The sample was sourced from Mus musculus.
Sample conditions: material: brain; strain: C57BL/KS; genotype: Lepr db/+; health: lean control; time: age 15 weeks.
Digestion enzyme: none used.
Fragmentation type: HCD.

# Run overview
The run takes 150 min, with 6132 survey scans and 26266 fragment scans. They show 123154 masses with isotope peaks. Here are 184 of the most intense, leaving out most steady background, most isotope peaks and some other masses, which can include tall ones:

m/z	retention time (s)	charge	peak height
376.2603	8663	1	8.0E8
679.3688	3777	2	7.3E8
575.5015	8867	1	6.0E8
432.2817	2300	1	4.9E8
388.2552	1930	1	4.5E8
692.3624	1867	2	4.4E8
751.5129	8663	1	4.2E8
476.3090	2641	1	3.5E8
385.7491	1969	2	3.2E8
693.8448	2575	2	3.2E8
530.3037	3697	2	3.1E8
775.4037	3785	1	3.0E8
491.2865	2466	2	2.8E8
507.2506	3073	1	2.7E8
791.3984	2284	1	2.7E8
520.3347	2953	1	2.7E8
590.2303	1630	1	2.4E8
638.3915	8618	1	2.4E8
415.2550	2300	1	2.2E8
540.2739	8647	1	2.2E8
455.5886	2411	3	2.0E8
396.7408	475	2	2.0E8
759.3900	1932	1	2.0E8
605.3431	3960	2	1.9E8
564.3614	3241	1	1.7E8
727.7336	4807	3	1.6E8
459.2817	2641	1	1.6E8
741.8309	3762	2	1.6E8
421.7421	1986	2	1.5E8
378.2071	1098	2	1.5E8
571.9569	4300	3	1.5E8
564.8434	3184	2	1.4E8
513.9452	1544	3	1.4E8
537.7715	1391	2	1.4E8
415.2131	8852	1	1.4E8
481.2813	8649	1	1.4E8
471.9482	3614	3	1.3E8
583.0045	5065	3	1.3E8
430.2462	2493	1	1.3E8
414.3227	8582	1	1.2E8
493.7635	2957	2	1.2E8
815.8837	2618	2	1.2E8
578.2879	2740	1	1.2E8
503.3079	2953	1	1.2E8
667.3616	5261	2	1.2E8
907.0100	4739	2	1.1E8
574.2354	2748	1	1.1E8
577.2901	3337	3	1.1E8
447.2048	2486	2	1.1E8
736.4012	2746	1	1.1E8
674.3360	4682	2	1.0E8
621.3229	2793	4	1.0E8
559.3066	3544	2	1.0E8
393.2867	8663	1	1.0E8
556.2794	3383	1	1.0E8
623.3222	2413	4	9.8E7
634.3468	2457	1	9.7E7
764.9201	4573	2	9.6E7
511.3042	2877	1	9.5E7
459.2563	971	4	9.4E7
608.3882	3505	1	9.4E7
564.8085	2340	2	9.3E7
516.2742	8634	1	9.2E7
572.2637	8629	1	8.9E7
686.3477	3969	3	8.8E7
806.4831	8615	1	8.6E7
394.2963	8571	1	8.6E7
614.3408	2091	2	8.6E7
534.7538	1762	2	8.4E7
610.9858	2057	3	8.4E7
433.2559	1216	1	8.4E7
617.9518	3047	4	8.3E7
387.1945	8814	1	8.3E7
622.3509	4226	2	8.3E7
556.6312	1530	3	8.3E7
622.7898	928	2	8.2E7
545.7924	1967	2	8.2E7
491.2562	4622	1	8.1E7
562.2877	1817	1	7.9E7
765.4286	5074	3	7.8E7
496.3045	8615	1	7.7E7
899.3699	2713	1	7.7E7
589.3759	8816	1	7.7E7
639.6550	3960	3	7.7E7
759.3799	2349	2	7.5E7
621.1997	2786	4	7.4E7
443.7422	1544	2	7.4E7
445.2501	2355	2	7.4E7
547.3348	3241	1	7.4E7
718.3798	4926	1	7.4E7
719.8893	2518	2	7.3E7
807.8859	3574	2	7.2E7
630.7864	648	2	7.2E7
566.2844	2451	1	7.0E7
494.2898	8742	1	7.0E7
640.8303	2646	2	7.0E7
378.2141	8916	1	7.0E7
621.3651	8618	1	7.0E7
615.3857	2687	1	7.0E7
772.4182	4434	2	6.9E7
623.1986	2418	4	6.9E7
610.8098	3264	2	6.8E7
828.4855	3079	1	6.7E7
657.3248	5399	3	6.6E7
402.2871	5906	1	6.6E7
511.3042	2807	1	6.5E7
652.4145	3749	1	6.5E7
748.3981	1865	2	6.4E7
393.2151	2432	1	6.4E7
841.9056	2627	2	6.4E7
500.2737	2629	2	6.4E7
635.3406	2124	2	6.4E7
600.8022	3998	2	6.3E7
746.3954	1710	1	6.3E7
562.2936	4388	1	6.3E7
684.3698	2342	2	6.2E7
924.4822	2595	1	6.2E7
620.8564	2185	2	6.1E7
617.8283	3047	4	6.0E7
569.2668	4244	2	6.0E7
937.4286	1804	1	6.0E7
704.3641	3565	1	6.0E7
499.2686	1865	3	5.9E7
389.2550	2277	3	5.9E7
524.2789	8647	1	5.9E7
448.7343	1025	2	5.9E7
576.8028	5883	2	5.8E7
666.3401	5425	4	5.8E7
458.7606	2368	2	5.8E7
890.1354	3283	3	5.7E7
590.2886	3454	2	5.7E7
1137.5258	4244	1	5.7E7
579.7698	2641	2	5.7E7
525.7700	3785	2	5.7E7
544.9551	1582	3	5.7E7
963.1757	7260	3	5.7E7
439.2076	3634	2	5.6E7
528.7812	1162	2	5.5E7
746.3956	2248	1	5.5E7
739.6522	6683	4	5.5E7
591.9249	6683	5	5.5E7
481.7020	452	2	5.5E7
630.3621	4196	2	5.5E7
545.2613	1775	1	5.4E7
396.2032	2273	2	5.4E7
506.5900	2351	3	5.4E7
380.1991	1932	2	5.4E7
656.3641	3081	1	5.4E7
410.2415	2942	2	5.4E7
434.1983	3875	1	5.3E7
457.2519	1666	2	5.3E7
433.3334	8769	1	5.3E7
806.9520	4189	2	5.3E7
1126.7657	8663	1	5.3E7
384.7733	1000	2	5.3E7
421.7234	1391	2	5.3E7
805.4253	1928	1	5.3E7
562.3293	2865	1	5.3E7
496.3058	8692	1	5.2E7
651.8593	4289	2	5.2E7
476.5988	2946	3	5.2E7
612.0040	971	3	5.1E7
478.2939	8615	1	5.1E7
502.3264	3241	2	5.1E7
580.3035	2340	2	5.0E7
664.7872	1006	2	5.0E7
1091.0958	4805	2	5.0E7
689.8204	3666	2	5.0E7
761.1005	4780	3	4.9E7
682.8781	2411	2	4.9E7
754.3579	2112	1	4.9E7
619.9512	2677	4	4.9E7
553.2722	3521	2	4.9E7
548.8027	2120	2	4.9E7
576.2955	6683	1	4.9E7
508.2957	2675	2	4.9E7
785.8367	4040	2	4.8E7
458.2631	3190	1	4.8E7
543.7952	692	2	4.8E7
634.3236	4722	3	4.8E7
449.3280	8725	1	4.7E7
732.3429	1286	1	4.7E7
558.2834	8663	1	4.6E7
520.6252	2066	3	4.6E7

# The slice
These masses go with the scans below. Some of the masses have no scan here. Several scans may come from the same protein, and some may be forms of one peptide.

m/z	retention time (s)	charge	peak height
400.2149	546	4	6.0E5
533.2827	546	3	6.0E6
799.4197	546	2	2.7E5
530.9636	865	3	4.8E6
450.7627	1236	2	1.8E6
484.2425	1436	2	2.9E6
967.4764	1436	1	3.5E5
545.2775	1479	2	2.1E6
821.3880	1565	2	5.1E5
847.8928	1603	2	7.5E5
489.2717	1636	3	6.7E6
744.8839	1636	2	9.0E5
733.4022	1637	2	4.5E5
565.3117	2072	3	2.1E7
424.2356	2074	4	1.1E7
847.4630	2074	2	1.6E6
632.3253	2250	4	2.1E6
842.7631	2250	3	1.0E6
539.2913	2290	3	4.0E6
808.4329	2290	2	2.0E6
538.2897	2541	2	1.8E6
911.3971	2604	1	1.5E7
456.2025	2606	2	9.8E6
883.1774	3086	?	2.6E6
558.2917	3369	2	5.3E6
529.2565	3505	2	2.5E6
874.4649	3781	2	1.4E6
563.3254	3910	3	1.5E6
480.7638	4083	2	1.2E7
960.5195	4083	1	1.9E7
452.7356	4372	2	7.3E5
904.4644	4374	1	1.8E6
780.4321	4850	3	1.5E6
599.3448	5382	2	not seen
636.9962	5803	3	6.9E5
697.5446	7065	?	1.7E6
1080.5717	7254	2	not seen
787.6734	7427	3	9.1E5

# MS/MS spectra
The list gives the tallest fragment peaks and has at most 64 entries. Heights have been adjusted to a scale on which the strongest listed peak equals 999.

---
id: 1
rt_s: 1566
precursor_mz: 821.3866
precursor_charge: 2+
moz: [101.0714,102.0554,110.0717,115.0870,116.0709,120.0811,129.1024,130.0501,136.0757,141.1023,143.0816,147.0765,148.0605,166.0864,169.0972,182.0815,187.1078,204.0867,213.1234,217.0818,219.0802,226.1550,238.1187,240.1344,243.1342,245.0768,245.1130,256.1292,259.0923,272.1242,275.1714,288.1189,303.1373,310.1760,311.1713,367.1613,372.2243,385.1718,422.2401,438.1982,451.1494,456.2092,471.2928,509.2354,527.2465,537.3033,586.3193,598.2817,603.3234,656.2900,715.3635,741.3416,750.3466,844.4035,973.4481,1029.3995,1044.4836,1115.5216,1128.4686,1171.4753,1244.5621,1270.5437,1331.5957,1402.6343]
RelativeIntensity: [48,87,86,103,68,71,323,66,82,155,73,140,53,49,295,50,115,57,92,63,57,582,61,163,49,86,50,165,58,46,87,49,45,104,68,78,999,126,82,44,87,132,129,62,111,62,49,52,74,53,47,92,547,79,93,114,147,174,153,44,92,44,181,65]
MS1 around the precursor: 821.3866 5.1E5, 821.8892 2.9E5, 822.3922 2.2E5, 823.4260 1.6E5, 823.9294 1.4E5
Best hit: AAPASEAAEEEDVPKQ (confident, 99%)
Source protein: Large ribosomal subunit protein bL12m (Mrpl12, Q9DB15)
Matched peaks:
  372.22 y3
  226.16 internal PK
  750.35 y14++
  169.10 internal AP
  1331.60 y12
  1115.52 y10
  256.13 internal PAS
  240.13 b3
  141.10 internal AP-CO
  1044.48 y9
  147.08 y1
  456.21 internal PASEA
  471.29 y4
  385.17 internal PASE
  527.25 b6
  115.09 a2
  973.45 y8
  741.34 y14-H2O++
  1244.56 y11
  275.17 y2
  102.06 E immonium
  245.08 internal ED
  844.40 y7
  143.08 b2
  311.17 b4
  130.05 y1-NH3
  1402.63 y13
  217.08 internal SE
  509.24 b6-H2O
  238.12 internal PAS-H2O
  259.09 internal EE
  598.28 b7
  586.32 y5
  288.12 internal ASE
  101.07 Q immonium
  715.36 y6
  272.12 internal EAA
  1171.48 b12
  1270.54 b13

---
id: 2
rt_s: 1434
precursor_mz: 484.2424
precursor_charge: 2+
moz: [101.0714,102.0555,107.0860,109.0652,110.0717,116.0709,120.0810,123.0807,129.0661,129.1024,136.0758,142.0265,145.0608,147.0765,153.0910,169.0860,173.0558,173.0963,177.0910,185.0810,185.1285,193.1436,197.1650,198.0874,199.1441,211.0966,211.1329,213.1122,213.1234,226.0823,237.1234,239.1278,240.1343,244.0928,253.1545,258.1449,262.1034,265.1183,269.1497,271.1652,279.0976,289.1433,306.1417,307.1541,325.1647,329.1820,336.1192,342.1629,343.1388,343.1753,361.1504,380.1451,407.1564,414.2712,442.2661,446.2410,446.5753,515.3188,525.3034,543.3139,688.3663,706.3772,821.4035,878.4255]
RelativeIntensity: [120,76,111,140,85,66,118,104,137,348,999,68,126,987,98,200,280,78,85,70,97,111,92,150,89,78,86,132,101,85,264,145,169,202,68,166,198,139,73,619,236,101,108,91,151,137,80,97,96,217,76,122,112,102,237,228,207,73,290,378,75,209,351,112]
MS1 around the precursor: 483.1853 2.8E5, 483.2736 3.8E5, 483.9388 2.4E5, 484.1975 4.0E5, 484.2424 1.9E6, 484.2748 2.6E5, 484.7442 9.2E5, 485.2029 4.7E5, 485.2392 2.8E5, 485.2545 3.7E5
Best hit: KEALTYDGA (confident, 99%)
Source protein: Eukaryotic translation initiation factor 4H (Eif4h, Q9WUK2)
Matched peaks:
  136.08 Y immonium
  147.08 y2
  543.31 b5
  821.40 b7
  525.30 b5-H2O
  173.06 internal DG
  237.12 internal TY-CO
  442.27 b4
  279.10 internal YD
  706.38 b6
  244.09 y3-H2O
  262.10 y3
  240.13 b2-H2O
  258.14 b2
  265.12 internal TY
  129.07 y2-H2O
  329.18 b3
  145.06 internal DG-CO
  380.15 internal TYD
  878.43 b8
  407.16 y4-H2O
  414.27 a4
  213.12 b4-NH3++
  185.13 internal AL
  336.12 internal YDG
  102.06 E immonium
  688.37 b6-H2O
  515.32 a5

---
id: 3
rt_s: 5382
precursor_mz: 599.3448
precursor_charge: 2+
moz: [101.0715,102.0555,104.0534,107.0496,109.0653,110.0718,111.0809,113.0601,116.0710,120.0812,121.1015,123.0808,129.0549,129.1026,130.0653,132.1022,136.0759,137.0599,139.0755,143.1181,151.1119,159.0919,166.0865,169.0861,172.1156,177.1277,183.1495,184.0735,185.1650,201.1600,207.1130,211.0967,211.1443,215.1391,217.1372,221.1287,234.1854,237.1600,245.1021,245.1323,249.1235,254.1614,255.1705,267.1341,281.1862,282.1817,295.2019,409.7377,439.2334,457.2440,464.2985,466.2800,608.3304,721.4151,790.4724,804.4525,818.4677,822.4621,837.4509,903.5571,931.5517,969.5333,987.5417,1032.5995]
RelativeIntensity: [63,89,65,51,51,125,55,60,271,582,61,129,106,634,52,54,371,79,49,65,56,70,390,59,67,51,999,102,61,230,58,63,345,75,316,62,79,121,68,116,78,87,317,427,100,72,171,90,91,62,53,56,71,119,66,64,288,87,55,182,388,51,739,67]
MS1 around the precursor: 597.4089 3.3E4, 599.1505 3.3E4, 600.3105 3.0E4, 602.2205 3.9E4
Best hit: PLPRPWALTF (fairly confident, 90%)
Source protein: Fructose-bisphosphate aldolase C (Aldoc, P05063)
Matched peaks:
  183.15 a2
  987.54 y8
  120.08 F immonium
  267.13 y2
  166.09 y1
  931.55 b8
  211.14 b2
  818.47 b7
  903.56 a8
  721.42 internal PRPWAL
  409.74 b7++
  254.16 internal PR
  249.12 y2-H2O
  215.14 internal LT
  608.33 internal PRPWA
  159.09 W immonium
  1032.60 b9
  790.47 a7
  466.28 b8++
  464.30 b4
  969.53 y8-H2O

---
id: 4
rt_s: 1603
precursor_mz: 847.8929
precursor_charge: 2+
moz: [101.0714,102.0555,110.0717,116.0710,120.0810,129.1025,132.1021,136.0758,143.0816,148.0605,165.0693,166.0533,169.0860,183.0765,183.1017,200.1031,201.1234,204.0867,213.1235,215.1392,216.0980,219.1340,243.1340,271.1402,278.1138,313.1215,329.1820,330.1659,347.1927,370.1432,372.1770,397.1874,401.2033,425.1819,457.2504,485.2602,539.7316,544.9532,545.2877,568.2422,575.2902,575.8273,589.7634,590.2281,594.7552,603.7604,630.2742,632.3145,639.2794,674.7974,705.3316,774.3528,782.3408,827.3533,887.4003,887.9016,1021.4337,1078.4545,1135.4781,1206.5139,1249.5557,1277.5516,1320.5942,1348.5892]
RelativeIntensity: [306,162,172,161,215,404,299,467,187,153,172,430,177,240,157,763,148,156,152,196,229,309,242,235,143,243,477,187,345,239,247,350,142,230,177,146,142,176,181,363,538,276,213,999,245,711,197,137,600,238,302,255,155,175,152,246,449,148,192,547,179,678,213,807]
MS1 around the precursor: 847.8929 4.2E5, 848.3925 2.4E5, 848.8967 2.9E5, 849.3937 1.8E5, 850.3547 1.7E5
Best hit: AQGRYEGSGDGGAAAQSL (confident, 99%)
Source protein: Fructose-bisphosphate aldolase C (Aldoc, P05063)
Matched peaks:
  1348.59 b15
  200.10 b2
  603.76 b13++
  1277.55 b14
  639.28 b14++
  1206.51 b13
  329.18 y3-H2O
  136.08 Y immonium
  1021.43 b10
  568.24 b12++
  347.19 y3
  219.13 y2
  101.07 Q immonium
  705.33 b6
  132.10 y1
  594.76 b13-H2O++
  183.08 b2-NH3
  674.80 b15++
  271.14 internal AAQ
  216.10 internal QS
  1320.59 a15
  630.27 b14-H2O++
  1135.48 b12
  330.17 y3-NH3
  143.08 internal AA
  1249.56 a14
  102.06 E immonium
  782.34 b17++
  1078.45 b11
  201.12 y2-H2O
  401.20 y4-NH3
  539.73 b11++

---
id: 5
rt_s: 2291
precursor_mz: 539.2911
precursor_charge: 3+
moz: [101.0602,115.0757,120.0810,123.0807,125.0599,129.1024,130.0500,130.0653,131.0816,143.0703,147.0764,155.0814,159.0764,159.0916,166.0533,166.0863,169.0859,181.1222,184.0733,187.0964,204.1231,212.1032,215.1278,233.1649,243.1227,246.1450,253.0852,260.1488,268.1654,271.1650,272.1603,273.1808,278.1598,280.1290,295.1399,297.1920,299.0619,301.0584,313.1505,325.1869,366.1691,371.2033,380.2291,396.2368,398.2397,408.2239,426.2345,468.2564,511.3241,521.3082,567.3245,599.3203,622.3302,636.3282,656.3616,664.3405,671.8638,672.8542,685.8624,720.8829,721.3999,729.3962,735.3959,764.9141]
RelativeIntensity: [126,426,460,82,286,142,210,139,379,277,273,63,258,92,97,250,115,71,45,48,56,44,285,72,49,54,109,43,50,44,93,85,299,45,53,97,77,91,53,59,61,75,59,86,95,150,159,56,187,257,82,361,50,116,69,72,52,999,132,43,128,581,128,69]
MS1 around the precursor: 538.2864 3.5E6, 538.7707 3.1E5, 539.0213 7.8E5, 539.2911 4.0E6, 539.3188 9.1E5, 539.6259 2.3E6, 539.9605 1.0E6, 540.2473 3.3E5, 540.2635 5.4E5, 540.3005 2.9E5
Best hit: SAIFGGARPREEVVQ (confident, 99%)
Source protein: Eukaryotic translation initiation factor 4H (Eif4h, Q9WUK2)
Matched peaks:
  672.85 y12++
  729.40 y13++
  120.08 F immonium
  131.08 a2
  599.32 y11++
  147.08 y1
  159.08 b2
  130.05 y1-NH3
  685.86 b13++
  735.40 b14++
  636.33 b12++
  272.16 b3
  664.34 y12-NH3++
  764.91 y14++
  246.15 y2
  720.88 y13-NH3++

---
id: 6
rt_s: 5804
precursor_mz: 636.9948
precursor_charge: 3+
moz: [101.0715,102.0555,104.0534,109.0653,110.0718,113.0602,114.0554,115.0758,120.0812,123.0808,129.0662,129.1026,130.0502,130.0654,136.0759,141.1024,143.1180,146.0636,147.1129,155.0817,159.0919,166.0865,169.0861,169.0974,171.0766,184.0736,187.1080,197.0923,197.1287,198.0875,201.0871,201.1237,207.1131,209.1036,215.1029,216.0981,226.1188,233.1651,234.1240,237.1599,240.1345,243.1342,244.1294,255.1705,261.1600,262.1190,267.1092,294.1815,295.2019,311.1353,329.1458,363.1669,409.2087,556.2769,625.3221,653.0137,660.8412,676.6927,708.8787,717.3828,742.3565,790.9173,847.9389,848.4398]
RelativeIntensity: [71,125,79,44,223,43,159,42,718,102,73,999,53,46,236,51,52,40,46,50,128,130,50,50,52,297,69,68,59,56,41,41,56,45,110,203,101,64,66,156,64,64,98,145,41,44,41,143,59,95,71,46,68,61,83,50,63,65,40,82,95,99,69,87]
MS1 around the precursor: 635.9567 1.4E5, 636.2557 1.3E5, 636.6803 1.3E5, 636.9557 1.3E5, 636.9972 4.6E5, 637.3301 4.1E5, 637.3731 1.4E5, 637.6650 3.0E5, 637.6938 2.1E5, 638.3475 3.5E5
Best hit: (ac)-ATNFLAHEKIWFDKF (confident, 99%)
Source protein: Elongation factor 1-delta (Eef1d, P57776)
Matched peaks:
  120.08 F immonium
  110.07 H immonium
  114.06 b1
  294.18 y2
  166.09 y1
  159.09 W immonium
  102.06 E immonium
  215.10 b2
  790.92 y12++
  311.14 b3-H2O
  742.36 y5
  848.44 y13++ isotope
  625.32 y9++
  717.38 y11++
  329.15 b3
  847.94 y13++
  187.11 a2
  409.21 y3
  197.09 b2-H2O
  660.84 y10++
  556.28 y4
  363.17 y5-NH3++

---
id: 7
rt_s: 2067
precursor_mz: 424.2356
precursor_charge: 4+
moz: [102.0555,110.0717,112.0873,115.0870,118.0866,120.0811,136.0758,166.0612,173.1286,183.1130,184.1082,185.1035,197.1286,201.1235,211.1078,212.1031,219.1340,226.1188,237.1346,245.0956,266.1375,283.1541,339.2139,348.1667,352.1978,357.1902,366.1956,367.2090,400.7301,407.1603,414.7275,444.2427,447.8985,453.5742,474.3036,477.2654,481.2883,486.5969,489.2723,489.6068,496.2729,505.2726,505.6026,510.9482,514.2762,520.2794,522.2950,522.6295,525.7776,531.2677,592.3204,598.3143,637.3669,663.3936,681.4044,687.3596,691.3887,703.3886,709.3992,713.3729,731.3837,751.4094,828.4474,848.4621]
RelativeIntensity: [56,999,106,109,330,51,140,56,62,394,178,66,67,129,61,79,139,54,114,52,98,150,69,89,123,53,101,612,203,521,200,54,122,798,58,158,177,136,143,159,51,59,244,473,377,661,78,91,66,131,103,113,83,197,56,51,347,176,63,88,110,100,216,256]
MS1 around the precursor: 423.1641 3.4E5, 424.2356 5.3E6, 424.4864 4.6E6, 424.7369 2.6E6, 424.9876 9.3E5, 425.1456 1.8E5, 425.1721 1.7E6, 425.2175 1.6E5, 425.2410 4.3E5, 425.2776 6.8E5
Best hit: EVRPQVHPNYRVTV (confident, 99%)
Source protein: V-type proton ATPase subunit G 2 (Atp6v1g2, Q9WTT4)
Matched peaks:
  110.07 H immonium
  520.28 b9-H2O++
  367.21 b3-H2O
  691.39 b6-H2O
  118.09 y1
  848.46 y7
  828.45 b7-H2O
  414.73 b7-H2O++
  184.11 b3-H2O++
  481.29 internal VRPQ
  489.61 y12+++ isotope
  489.27 y12+++
  136.08 Y immonium
  219.13 y2
  531.27 internal PNYR
  201.12 a2
  237.13 internal VH
  598.31 y10-NH3++
  731.38 internal PNYRVT
  112.09 R-NH3 immonium
  592.32 b5-H2O
  751.41 y6
  522.63 y13+++ isotope
  637.37 y5
  212.10 internal PN
  522.30 y13+++
  709.40 b6
  211.11 b2-H2O
  474.30 y4
  681.40 a6
  102.06 a1
  226.12 internal PQ

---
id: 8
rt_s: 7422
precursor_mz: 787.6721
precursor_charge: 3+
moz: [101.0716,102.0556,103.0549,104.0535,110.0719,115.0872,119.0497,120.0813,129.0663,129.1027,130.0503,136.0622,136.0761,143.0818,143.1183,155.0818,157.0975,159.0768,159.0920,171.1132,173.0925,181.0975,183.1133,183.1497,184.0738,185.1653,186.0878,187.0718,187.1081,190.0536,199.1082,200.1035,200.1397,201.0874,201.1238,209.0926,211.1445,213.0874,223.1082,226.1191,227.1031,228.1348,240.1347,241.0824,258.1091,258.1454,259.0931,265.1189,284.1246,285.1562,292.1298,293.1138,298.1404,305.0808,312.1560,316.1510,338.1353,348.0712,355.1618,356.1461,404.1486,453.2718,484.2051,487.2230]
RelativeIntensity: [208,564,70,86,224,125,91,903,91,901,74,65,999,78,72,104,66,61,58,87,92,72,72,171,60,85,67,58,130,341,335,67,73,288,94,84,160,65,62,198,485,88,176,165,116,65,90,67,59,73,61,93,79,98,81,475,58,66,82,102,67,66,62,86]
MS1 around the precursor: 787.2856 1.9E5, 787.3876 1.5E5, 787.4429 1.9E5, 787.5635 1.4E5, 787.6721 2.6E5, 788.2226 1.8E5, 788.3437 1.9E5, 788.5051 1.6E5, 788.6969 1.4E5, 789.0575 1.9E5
Best hit: unknown

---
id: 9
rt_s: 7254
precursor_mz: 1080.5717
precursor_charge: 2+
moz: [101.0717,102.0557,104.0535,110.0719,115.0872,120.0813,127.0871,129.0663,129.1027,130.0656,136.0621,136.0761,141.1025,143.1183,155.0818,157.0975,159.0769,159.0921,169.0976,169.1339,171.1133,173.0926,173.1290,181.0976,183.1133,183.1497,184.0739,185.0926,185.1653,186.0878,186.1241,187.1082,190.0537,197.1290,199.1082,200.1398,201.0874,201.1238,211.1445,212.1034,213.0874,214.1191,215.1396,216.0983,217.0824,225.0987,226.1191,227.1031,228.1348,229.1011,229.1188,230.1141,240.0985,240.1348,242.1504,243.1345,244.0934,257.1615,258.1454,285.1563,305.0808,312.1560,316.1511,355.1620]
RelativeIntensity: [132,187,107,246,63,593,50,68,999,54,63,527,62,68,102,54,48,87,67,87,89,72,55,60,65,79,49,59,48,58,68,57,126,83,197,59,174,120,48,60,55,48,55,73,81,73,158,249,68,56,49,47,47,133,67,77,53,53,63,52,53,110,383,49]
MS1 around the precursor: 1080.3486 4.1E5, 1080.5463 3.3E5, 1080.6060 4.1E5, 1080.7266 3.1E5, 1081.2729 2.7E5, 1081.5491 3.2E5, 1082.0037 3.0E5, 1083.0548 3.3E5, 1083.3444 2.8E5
Best hit: no peptide assigned

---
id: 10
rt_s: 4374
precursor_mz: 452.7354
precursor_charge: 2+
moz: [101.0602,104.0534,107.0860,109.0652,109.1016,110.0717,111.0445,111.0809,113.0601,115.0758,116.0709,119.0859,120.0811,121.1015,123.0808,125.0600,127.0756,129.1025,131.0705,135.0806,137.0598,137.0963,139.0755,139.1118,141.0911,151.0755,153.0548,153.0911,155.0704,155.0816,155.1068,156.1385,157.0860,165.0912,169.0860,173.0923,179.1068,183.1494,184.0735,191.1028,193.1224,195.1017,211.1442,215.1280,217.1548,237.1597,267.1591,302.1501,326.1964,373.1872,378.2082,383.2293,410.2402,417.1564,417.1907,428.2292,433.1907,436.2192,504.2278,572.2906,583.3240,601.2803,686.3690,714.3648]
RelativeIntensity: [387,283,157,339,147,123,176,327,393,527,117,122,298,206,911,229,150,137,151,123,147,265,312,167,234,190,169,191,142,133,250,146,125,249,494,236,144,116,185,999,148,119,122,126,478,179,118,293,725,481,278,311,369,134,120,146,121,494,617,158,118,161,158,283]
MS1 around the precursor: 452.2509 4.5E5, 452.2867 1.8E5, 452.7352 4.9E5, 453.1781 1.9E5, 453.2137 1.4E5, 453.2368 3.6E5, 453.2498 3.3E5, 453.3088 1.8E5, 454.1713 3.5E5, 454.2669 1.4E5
Best hit: MPGFAPLTA (fairly confident, 95%)
Source protein: Tubulin beta-6 chain (Tubb6, Q922F4) (or a close relative)
Matched peaks:
  191.10 y2
  504.23 b5
  373.19 internal PGFA
  383.23 y4-H2O
  120.08 F immonium
  302.15 internal PGF
  104.05 M immonium
  714.36 b7
  173.09 y2-H2O
  601.28 b6
  686.37 a7
  433.19 b4
  583.32 internal PGFAPL

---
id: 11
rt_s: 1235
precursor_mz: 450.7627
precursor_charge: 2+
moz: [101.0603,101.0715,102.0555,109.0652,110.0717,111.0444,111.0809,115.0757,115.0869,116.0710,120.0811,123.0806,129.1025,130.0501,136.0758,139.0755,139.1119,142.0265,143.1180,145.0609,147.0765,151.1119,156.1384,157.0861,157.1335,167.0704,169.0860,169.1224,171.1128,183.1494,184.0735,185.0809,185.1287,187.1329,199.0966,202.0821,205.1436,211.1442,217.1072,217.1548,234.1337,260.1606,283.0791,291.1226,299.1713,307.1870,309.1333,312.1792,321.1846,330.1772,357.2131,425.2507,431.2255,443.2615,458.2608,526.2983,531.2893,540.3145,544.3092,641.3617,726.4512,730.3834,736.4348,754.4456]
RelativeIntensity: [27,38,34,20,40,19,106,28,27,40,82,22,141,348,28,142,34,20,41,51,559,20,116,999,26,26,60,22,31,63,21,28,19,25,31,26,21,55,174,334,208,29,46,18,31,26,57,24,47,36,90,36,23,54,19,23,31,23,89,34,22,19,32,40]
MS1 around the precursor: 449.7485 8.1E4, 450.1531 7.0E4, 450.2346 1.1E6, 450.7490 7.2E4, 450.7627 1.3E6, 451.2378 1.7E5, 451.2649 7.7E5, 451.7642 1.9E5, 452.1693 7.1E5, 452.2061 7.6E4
Best hit: SNKITPIQ (confident, 99%)
Source protein: Adenylate kinase 4, mitochondrial (Ak4, Q9WUR9)
Matched peaks:
  147.08 y1
  130.05 y1-NH3
  357.21 y3
  544.31 b5
  443.26 b4
  321.18 b6++
  754.45 b7
  101.07 Q immonium
  330.18 b3
  425.25 b4-H2O
  641.36 b6
  736.43 b7-H2O
  260.16 y2
  202.08 b2
  312.18 b6-H2O++
  526.30 b5-H2O
  726.45 a7
  184.07 b2-H2O
  458.26 y4

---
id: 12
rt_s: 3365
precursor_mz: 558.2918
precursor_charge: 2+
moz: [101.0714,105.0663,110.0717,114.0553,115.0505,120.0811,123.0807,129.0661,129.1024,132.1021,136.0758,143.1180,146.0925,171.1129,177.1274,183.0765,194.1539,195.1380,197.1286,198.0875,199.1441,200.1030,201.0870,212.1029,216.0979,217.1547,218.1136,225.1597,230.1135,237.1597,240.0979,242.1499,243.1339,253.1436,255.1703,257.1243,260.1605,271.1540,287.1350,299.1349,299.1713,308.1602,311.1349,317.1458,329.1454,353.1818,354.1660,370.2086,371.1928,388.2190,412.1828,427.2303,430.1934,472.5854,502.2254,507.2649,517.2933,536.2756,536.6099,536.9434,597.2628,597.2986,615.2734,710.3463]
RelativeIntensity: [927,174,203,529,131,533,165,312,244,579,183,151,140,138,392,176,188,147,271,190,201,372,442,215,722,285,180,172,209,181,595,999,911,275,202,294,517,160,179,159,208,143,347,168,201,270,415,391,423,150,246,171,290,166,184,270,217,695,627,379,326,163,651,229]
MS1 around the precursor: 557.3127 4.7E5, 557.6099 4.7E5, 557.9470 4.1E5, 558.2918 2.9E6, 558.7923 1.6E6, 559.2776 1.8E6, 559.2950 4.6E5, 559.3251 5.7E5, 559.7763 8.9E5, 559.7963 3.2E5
Best hit: (ac)-ASQTQGIQQL (confident, 99%)
Source protein: V-type proton ATPase subunit G 2 (Atp6v1g2, Q9WTT4)
Matched peaks:
  242.15 y2-H2O
  101.07 Q immonium
  243.13 y2-NH3
  615.27 b6
  132.10 y1
  114.06 b1
  260.16 y2
  201.09 b2
  371.19 y3-NH3
  370.21 y3-H2O
  311.13 b3-H2O
  597.26 b6-H2O
  430.19 b4
  412.18 b4-H2O
  710.35 b7-H2O
  299.17 internal QGI
  329.15 b3
  287.14 internal TQG
  183.08 b2-H2O
  427.23 internal QGIQ
  317.15 internal SQT
  299.13 internal SQT-H2O
  388.22 y3

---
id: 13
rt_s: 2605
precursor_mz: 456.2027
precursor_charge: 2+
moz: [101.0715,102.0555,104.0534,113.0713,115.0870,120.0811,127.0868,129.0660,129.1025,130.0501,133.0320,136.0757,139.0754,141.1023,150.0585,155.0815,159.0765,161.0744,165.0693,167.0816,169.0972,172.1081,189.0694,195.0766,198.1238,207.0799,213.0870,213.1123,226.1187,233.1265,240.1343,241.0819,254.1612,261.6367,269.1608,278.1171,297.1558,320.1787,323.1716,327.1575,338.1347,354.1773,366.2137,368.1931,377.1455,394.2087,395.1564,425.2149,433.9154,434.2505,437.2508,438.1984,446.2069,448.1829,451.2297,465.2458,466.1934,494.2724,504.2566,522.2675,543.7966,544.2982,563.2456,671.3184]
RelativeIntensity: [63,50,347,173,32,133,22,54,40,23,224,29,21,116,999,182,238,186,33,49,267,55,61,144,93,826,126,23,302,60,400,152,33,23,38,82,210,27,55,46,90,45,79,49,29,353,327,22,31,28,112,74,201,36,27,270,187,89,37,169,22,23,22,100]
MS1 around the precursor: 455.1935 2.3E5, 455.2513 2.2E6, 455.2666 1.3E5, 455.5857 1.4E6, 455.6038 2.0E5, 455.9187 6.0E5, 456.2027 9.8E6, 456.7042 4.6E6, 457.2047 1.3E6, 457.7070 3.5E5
Best hit: (pyro)-QEPGAPAAGM (confident, 99%)
Source protein: Carboxypeptidase E (Cpe, Q00493)
Matched peaks:
  150.06 y1
  207.08 y2
  240.13 internal APA
  394.21 internal PGAPA
  104.05 M immonium
  395.16 b4
  226.12 internal PGA
  465.25 internal PGAPAA
  169.10 internal AP
  297.16 internal GAPA
  446.21 y5
  466.19 b5
  155.08 internal PG
  241.08 b2
  213.09 a2
  141.10 internal AP-CO
  671.32 y8
  338.13 b3
  278.12 y3
  438.20 a5
  101.07 Q immonium
  189.07 y2-H2O
  323.17 internal PGAP
  129.07 internal GA
  102.06 E immonium
  448.18 b5-H2O
  377.15 b4-H2O
  127.09 internal PG-CO
  563.25 b6

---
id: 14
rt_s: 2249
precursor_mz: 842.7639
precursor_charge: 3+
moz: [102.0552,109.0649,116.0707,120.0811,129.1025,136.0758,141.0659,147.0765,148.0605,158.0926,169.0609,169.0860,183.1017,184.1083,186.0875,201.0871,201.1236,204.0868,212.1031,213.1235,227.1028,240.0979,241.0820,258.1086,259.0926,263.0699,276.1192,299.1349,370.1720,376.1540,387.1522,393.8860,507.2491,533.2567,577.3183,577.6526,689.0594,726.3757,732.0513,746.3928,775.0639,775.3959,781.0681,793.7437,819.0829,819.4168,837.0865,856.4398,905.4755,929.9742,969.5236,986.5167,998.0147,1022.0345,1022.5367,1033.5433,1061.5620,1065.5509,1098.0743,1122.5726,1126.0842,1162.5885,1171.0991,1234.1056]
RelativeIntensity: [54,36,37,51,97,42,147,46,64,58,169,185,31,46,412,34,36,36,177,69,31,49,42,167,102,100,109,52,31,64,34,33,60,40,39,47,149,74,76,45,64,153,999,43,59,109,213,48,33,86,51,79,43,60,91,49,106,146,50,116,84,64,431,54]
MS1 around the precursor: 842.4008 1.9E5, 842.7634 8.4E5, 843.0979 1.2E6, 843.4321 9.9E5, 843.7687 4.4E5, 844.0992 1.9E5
Best hit: ANPNSAIFGGARPREEVVQKEQE (confident, 99%)
Source protein: Eukaryotic translation initiation factor 4H (Eif4h, Q9WUK2)
Matched peaks:
  781.07 y21+++
  1171.10 y21++
  186.09 b2
  837.09 parent-NH3+++
  212.10 internal NP
  169.06 b2-NH3
  258.11 y2-H2O
  1065.55 y19++
  1122.57 y20++
  276.12 y2
  819.42 y14-NH3++
  1061.56 b20++
  259.09 y2-NH3
  1022.54 y18++ isotope
  929.97 y16++
  1126.08 b21++
  986.52 y17++
  1162.59 y21-NH3++
  148.06 y1
  1022.03 y18++
  819.08 y22+++
  158.09 a2
  102.06 E immonium
  299.13 internal PNS
  120.08 F immonium
  856.44 y15++
  184.11 internal NP-CO
  533.26 y4
  387.15 y3-H2O
  370.17 internal PNSA

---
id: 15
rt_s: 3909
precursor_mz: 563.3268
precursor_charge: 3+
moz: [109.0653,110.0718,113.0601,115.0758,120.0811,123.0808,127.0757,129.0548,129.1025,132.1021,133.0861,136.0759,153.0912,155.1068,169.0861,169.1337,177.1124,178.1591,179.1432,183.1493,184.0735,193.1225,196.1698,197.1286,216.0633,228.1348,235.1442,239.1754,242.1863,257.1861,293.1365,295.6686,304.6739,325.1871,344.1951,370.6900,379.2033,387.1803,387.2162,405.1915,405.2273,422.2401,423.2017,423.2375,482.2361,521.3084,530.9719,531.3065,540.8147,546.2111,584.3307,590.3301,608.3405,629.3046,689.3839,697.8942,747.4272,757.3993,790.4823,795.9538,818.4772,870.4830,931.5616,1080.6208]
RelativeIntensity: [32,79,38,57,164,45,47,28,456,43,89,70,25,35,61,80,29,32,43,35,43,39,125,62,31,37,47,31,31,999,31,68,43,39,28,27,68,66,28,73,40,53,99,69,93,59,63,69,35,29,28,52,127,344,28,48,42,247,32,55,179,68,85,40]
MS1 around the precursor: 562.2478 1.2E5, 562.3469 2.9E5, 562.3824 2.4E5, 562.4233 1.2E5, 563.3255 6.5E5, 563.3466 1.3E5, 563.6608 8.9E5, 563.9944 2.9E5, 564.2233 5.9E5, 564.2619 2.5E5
Best hit: PPVQVSPLIKFGRYS (confident, 99%)
Source protein: ATP synthase F(0) complex subunit e, mitochondrial (Atp5me, Q06185)
Matched peaks:
  629.30 y5
  757.40 y6
  818.48 b8
  120.08 F immonium
  608.34 b6
  482.24 y4
  931.56 b9
  136.08 Y immonium
  531.31 y14+++ isotope
  870.48 y7
  379.20 y6++
  530.97 y14+++
  521.31 b5
  795.95 y14++
  422.24 b4
  590.33 b6-H2O
  697.89 y12++
  747.43 y13++
  1080.62 y9
  325.19 internal PVQ
  540.81 y9++
  790.48 a8
  689.38 y12-NH3++
  584.33 y10++
  370.69 y6-NH3++

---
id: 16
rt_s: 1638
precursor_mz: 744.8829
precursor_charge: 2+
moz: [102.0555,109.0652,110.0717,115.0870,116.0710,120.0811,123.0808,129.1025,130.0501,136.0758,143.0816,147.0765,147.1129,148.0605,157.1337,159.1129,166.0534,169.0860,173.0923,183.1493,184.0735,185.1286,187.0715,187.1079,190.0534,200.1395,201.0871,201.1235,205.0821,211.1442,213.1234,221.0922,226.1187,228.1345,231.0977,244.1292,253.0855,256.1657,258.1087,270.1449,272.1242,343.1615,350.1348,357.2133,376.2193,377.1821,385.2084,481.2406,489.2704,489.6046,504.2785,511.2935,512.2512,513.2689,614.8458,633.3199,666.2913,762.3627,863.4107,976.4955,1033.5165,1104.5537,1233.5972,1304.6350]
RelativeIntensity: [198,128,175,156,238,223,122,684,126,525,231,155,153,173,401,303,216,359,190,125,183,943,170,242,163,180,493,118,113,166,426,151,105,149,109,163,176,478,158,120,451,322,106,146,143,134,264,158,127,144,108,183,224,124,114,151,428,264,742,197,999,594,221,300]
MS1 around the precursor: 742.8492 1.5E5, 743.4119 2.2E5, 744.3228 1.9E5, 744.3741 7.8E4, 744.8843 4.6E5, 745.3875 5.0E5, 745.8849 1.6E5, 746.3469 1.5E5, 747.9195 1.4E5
Best hit: IAAEAGLTEEQTQK (confident, 99%)
Source protein: Homeodomain-only protein (Hopx, Q8R1H0)
Matched peaks:
  1033.52 y9
  185.13 b2
  863.41 y7
  129.10 y1-H2O
  1104.55 y10
  256.17 b3
  272.12 internal AAE
  157.13 a2
  343.16 internal AAEA
  1304.64 y12
  385.21 b4
  762.36 y6
  1233.60 y11
  102.06 E immonium
  976.50 y8
  258.11 internal EAG
  147.11 y1
  633.32 y5
  357.21 a4
  376.22 y3
  513.27 b6
  504.28 y4

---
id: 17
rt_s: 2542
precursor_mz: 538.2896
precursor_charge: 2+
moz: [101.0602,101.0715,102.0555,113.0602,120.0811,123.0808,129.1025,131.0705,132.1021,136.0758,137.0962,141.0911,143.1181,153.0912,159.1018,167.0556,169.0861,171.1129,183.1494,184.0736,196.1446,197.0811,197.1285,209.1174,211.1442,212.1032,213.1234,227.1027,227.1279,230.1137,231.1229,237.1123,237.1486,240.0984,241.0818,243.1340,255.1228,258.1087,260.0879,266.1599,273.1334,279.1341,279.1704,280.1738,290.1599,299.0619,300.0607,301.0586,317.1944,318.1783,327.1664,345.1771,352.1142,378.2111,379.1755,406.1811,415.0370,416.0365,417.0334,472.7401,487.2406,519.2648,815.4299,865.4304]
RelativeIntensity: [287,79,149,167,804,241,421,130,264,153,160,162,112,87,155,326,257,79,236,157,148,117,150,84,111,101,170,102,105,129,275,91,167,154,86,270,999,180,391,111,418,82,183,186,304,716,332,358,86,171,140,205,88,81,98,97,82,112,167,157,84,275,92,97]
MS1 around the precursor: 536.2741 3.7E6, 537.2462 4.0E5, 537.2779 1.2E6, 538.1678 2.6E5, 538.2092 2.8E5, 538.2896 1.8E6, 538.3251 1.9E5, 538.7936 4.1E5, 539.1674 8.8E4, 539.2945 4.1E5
Best hit: PIKYSPEEI (tentative, 45%)
Source protein: Fructose-bisphosphate aldolase C (Aldoc, P05063), if the peptide is right
Matched peaks:
  243.13 y2-H2O
  132.10 y1
  183.15 a2
  472.74 b8++
  136.08 Y immonium
  102.06 E immonium
  211.14 b2
  865.43 y7
  815.43 b7
  487.24 y4

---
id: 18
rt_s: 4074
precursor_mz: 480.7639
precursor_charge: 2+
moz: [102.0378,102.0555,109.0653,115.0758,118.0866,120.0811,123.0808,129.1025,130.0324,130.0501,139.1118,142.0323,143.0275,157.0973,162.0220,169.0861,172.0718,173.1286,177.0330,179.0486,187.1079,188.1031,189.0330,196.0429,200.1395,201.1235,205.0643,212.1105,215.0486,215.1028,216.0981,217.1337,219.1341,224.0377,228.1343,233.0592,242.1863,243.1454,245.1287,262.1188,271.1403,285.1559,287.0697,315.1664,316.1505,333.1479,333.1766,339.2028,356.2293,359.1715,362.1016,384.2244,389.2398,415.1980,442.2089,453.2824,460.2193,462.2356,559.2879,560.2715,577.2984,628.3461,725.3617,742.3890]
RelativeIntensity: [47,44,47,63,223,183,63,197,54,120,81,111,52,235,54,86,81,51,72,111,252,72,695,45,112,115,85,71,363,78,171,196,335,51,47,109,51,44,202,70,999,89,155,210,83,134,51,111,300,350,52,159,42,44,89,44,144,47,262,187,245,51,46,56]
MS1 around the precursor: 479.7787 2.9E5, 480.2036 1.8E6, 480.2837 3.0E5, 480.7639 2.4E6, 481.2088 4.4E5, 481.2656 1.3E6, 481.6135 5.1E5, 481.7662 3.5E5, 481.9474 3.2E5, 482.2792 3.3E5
Best hit: VGNLPFNTV (confident, 99%)
Source protein: Eukaryotic translation initiation factor 4H (Eif4h, Q9WUK2)
Matched peaks:
  271.14 b3
  359.17 internal PFN
  219.13 y2
  356.23 a4
  559.29 y5-H2O
  577.30 y5
  157.10 b2
  118.09 y1
  315.17 y3-H2O
  245.13 internal PF
  129.10 a2
  217.13 internal PF-CO
  560.27 y5-NH3
  120.08 F immonium
  216.10 internal NT
  384.22 b4
  460.22 internal PFNT
  201.12 y2-H2O
  200.14 internal NL-CO
  285.16 internal GNL
  316.15 y3-NH3
  172.07 internal GN
  188.10 internal NT-CO
  262.12 internal FN
  742.39 b7
  628.35 b6
  333.18 y3
  228.13 internal NL
  462.24 y4-H2O
  725.36 b7-NH3
  243.15 a3

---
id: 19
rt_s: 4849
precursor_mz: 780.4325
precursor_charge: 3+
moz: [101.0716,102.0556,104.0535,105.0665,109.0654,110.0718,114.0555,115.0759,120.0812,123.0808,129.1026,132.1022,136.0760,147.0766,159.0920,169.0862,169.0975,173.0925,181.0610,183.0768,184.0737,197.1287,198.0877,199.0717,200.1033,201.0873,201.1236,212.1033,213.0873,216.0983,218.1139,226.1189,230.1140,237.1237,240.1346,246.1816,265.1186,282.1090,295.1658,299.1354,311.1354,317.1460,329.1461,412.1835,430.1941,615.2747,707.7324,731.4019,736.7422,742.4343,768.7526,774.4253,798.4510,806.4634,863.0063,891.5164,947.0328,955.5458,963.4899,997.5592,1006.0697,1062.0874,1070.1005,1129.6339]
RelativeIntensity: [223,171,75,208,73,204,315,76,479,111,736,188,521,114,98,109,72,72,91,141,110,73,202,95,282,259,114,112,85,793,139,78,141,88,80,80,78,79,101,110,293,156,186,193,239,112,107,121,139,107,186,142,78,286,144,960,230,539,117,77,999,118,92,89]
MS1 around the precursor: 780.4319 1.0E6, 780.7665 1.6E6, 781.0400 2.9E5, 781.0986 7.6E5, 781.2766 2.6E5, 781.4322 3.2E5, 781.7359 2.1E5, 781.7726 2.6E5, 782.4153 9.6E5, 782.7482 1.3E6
Relative to scan 12, the neutral mass is about 1223.71 Da heavier. Recurring here: scan 12's b1, b2, b3, b4 and b6.
Best hit: (ac)-ASQTQGIQQLLQAEKRAAEKV (confident, 99%)
Source protein: V-type proton ATPase subunit G 2 (Atp6v1g2, Q9WTT4)
Matched peaks:
  1006.07 y18++
  891.52 y16++
  216.10 internal SQ
  955.55 y17++
  114.06 b1
  311.14 b3-H2O
  806.46 y14++
  200.10 internal QA
  201.09 b2
  430.19 b4
  947.03 y17-NH3++
  101.07 Q immonium
  198.09 internal SQ-H2O
  412.18 b4-H2O
  329.15 b3
  102.06 E immonium
  317.15 internal SQT
  863.01 y15++
  774.43 parent-H2O+++
  183.08 b2-H2O
  230.11 internal QT
  212.10 internal QT-H2O
  615.27 b6
  299.14 internal SQT-H2O
  742.43 y13++
  1070.10 y19++
  1129.63 y10
  246.18 y2
  997.56 y18-NH3++
  173.09 a2

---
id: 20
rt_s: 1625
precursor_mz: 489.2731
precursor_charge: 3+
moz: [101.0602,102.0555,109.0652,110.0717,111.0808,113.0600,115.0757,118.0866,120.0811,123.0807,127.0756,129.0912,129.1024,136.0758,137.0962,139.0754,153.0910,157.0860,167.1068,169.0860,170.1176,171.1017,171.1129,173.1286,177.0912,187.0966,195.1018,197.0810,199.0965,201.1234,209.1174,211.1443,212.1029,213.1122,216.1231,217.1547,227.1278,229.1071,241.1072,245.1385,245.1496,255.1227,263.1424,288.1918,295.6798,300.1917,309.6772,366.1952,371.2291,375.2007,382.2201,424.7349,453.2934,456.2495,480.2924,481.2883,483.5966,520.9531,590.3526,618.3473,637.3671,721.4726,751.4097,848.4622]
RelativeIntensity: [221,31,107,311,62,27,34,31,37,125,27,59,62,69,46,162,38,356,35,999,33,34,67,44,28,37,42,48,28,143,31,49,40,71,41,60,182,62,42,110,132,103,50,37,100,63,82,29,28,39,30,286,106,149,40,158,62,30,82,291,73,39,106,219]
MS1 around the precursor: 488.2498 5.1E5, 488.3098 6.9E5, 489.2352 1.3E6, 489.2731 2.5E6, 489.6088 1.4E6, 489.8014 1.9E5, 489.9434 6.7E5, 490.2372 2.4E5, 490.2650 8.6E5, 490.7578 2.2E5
Against scan 7, the neutral mass is about 228.12 Da lighter. Shared peaks include that scan's y1, y5, y6 and y7. Moved by the same mass: that scan's b6 to 481.29 (b4 here).
Best hit: RPQVHPNYRVTV (confident, 99%)
Source protein: V-type proton ATPase subunit G 2 (Atp6v1g2, Q9WTT4)
Matched peaks:
  110.07 H immonium
  618.35 b5
  424.73 y7++
  848.46 y7
  481.29 b4
  201.12 y2-H2O
  453.29 a4
  751.41 y6
  590.35 a5
  309.68 b5++
  637.37 y5
  136.08 Y immonium
  300.19 y3-H2O
  483.60 parent-NH3+++
  118.09 y1
  382.22 b3

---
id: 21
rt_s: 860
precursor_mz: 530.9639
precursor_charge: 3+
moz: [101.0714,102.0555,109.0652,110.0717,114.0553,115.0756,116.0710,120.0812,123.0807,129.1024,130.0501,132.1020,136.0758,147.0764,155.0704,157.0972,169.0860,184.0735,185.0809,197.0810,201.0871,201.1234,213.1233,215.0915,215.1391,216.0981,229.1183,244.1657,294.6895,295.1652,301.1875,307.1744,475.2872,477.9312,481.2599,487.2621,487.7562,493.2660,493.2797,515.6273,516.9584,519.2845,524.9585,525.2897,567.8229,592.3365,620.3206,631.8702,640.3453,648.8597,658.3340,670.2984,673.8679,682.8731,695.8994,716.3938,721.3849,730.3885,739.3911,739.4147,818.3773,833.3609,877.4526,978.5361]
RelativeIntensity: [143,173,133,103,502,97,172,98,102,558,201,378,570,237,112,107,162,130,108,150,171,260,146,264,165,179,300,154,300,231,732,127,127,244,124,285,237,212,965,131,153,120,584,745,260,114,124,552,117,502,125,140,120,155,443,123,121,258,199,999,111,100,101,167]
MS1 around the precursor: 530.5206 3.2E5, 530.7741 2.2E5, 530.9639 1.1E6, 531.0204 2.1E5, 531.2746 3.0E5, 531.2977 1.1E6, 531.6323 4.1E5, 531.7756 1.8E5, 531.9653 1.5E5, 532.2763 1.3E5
Best hit: no confident match

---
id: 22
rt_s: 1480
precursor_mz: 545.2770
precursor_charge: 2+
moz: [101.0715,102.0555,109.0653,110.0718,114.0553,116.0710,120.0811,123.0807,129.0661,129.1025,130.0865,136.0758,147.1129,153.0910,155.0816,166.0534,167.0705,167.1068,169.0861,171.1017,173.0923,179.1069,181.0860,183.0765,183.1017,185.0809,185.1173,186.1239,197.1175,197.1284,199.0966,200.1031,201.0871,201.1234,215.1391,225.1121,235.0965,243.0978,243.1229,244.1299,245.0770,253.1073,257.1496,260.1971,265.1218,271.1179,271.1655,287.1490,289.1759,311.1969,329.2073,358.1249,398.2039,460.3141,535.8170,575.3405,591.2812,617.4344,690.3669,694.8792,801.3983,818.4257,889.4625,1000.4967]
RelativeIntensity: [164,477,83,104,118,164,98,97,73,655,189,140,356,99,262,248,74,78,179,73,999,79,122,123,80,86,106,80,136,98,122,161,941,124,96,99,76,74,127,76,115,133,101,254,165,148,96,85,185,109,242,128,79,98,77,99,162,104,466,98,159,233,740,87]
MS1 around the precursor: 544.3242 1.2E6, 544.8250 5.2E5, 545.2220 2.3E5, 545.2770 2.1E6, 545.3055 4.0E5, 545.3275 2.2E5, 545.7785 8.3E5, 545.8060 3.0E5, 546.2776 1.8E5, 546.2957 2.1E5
Best hit: AEAQDDSILK (confident, 99%)
Source protein: ATP synthase F(0) complex subunit e, mitochondrial (Atp5me, Q06185)
Matched peaks:
  173.09 a2
  201.09 b2
  889.46 y8
  129.10 y1-H2O
  102.06 E immonium
  690.37 y6
  147.11 y1
  260.20 y2
  818.43 y7
  130.09 y1-NH3
  101.07 Q immonium
  200.10 internal AQ
  801.40 y7-NH3
  201.12 internal SI
  183.08 b2-H2O
  575.34 y5
  460.31 y4
  1000.50 y9-H2O
  244.13 a3

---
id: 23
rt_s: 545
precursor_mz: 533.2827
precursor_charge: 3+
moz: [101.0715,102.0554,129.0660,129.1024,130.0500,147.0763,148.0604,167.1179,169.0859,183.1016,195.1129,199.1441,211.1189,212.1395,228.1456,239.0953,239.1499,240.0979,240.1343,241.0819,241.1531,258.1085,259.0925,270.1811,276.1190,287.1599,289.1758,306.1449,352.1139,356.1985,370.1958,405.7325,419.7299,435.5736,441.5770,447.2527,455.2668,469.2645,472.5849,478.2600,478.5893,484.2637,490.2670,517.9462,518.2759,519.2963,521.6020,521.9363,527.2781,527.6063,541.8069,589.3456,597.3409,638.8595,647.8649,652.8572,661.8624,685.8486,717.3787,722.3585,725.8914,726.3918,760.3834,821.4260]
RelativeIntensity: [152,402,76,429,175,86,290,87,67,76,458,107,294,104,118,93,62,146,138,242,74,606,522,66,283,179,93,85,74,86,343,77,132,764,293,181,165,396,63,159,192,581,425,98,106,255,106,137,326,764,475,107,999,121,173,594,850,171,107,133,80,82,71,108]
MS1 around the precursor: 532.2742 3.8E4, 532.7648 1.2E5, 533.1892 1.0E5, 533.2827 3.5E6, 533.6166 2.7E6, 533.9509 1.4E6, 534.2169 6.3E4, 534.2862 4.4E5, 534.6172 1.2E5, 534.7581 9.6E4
Against scan 14, this peptide measures about 928.44 Da lighter. Shared peaks include scan 14's y1 and y2. Shifted by that mass, divided by the ion's charge: that scan's b20++ to 597.34 (b10++ here), b21++ to 661.86 (b11++ here).
Best hit: ARPREEVVQKEQE (confident, 99%)
Source protein: Eukaryotic translation initiation factor 4H (Eif4h, Q9WUK2)
Matched peaks:
  597.34 b10++
  661.86 b11++
  527.61 parent-NH3+++
  258.11 y2-H2O
  652.86 b11-H2O++
  259.09 y2-NH3
  102.06 E immonium
  469.26 b8++
  370.20 b6++
  527.28 parent-H2O+++
  211.12 b2-NH3
  148.06 y1
  276.12 y2
  130.05 y1-H2O
  685.85 y11++
  101.07 Q immonium
  722.36 b6-NH3
  419.73 b7++
  228.15 b2
  821.43 b7-NH3
  199.14 internal VV
  717.38 b12-NH3++
  726.39 b12++ isotope
  725.89 b12++
  241.15 b4++
  760.38 y6

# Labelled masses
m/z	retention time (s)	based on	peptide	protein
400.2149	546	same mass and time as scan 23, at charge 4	ARPREEVVQKEQE	Eif4h
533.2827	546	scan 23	ARPREEVVQKEQE	Eif4h
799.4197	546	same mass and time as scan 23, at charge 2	ARPREEVVQKEQE	Eif4h
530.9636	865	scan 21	no label	-
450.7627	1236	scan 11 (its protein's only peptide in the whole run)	SNKITPIQ	Ak4 (rests on one peptide)
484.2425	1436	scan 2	KEALTYDGA	Eif4h
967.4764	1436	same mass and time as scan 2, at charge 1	KEALTYDGA	Eif4h
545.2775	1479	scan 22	AEAQDDSILK	Atp5me
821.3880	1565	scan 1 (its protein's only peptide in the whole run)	AAPASEAAEEEDVPKQ	Mrpl12 (rests on one peptide)
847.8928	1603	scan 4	AQGRYEGSGDGGAAAQSL	Aldoc
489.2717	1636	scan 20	RPQVHPNYRVTV	Atp6v1g2
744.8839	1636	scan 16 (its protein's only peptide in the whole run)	IAAEAGLTEEQTQK	Hopx (rests on one peptide)
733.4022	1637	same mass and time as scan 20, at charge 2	RPQVHPNYRVTV	Atp6v1g2
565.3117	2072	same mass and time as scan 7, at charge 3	EVRPQVHPNYRVTV	Atp6v1g2
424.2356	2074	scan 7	EVRPQVHPNYRVTV	Atp6v1g2
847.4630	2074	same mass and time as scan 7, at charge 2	EVRPQVHPNYRVTV	Atp6v1g2
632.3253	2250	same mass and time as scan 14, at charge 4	ANPNSAIFGGARPREEVVQKEQE	Eif4h
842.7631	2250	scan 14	ANPNSAIFGGARPREEVVQKEQE	Eif4h
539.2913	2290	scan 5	SAIFGGARPREEVVQ	Eif4h
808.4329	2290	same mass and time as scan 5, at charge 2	SAIFGGARPREEVVQ	Eif4h
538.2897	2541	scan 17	PIKYSPEEI (only a guess)	Aldoc, if the peptide is right
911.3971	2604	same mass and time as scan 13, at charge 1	(pyro)-QEPGAPAAGM	Cpe
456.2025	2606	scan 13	(pyro)-QEPGAPAAGM	Cpe
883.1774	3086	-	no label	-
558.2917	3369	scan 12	(ac)-ASQTQGIQQL	Atp6v1g2
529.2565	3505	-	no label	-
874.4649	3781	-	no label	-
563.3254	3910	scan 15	PPVQVSPLIKFGRYS	Atp5me
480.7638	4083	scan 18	VGNLPFNTV	Eif4h
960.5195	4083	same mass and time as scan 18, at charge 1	VGNLPFNTV	Eif4h
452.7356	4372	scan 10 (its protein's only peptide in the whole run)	MPGFAPLTA	Tubb6 (or a close relative) (rests on one peptide)
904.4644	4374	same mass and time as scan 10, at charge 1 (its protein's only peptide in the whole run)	MPGFAPLTA	Tubb6 (or a close relative) (rests on one peptide)
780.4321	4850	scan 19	(ac)-ASQTQGIQQLLQAEKRAAEKV	Atp6v1g2
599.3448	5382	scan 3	PLPRPWALTF	Aldoc
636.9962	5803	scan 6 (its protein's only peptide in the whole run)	(ac)-ATNFLAHEKIWFDKF	Eef1d (rests on one peptide)
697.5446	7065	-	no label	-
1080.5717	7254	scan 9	no label	-
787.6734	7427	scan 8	no label	-

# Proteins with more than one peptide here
- Scans 2, 5, 14, 18 and 23: 5 peptides of Eukaryotic translation initiation factor 4H (Eif4h, Q9WUK2). These scans cover residues 46-54, 96-104 and 226-248 of its 248 residues.
- Scans 3 and 4: 2 peptides of Fructose-bisphosphate aldolase C (Aldoc, P05063). These scans cover residues 291-300 and 339-356 of its 363 residues. Scan 17 may belong here too.
- Scans 7, 12, 19 and 20: 4 peptides of V-type proton ATPase subunit G 2 (Atp6v1g2, Q9WTT4). These scans cover residues 2-22 and 105-118 of its 118 residues.
- Scans 15 and 22: 2 peptides of ATP synthase F(0) complex subunit e, mitochondrial (Atp5me, Q06185). These scans cover residues 3-17 and 62-71 of its 71 residues.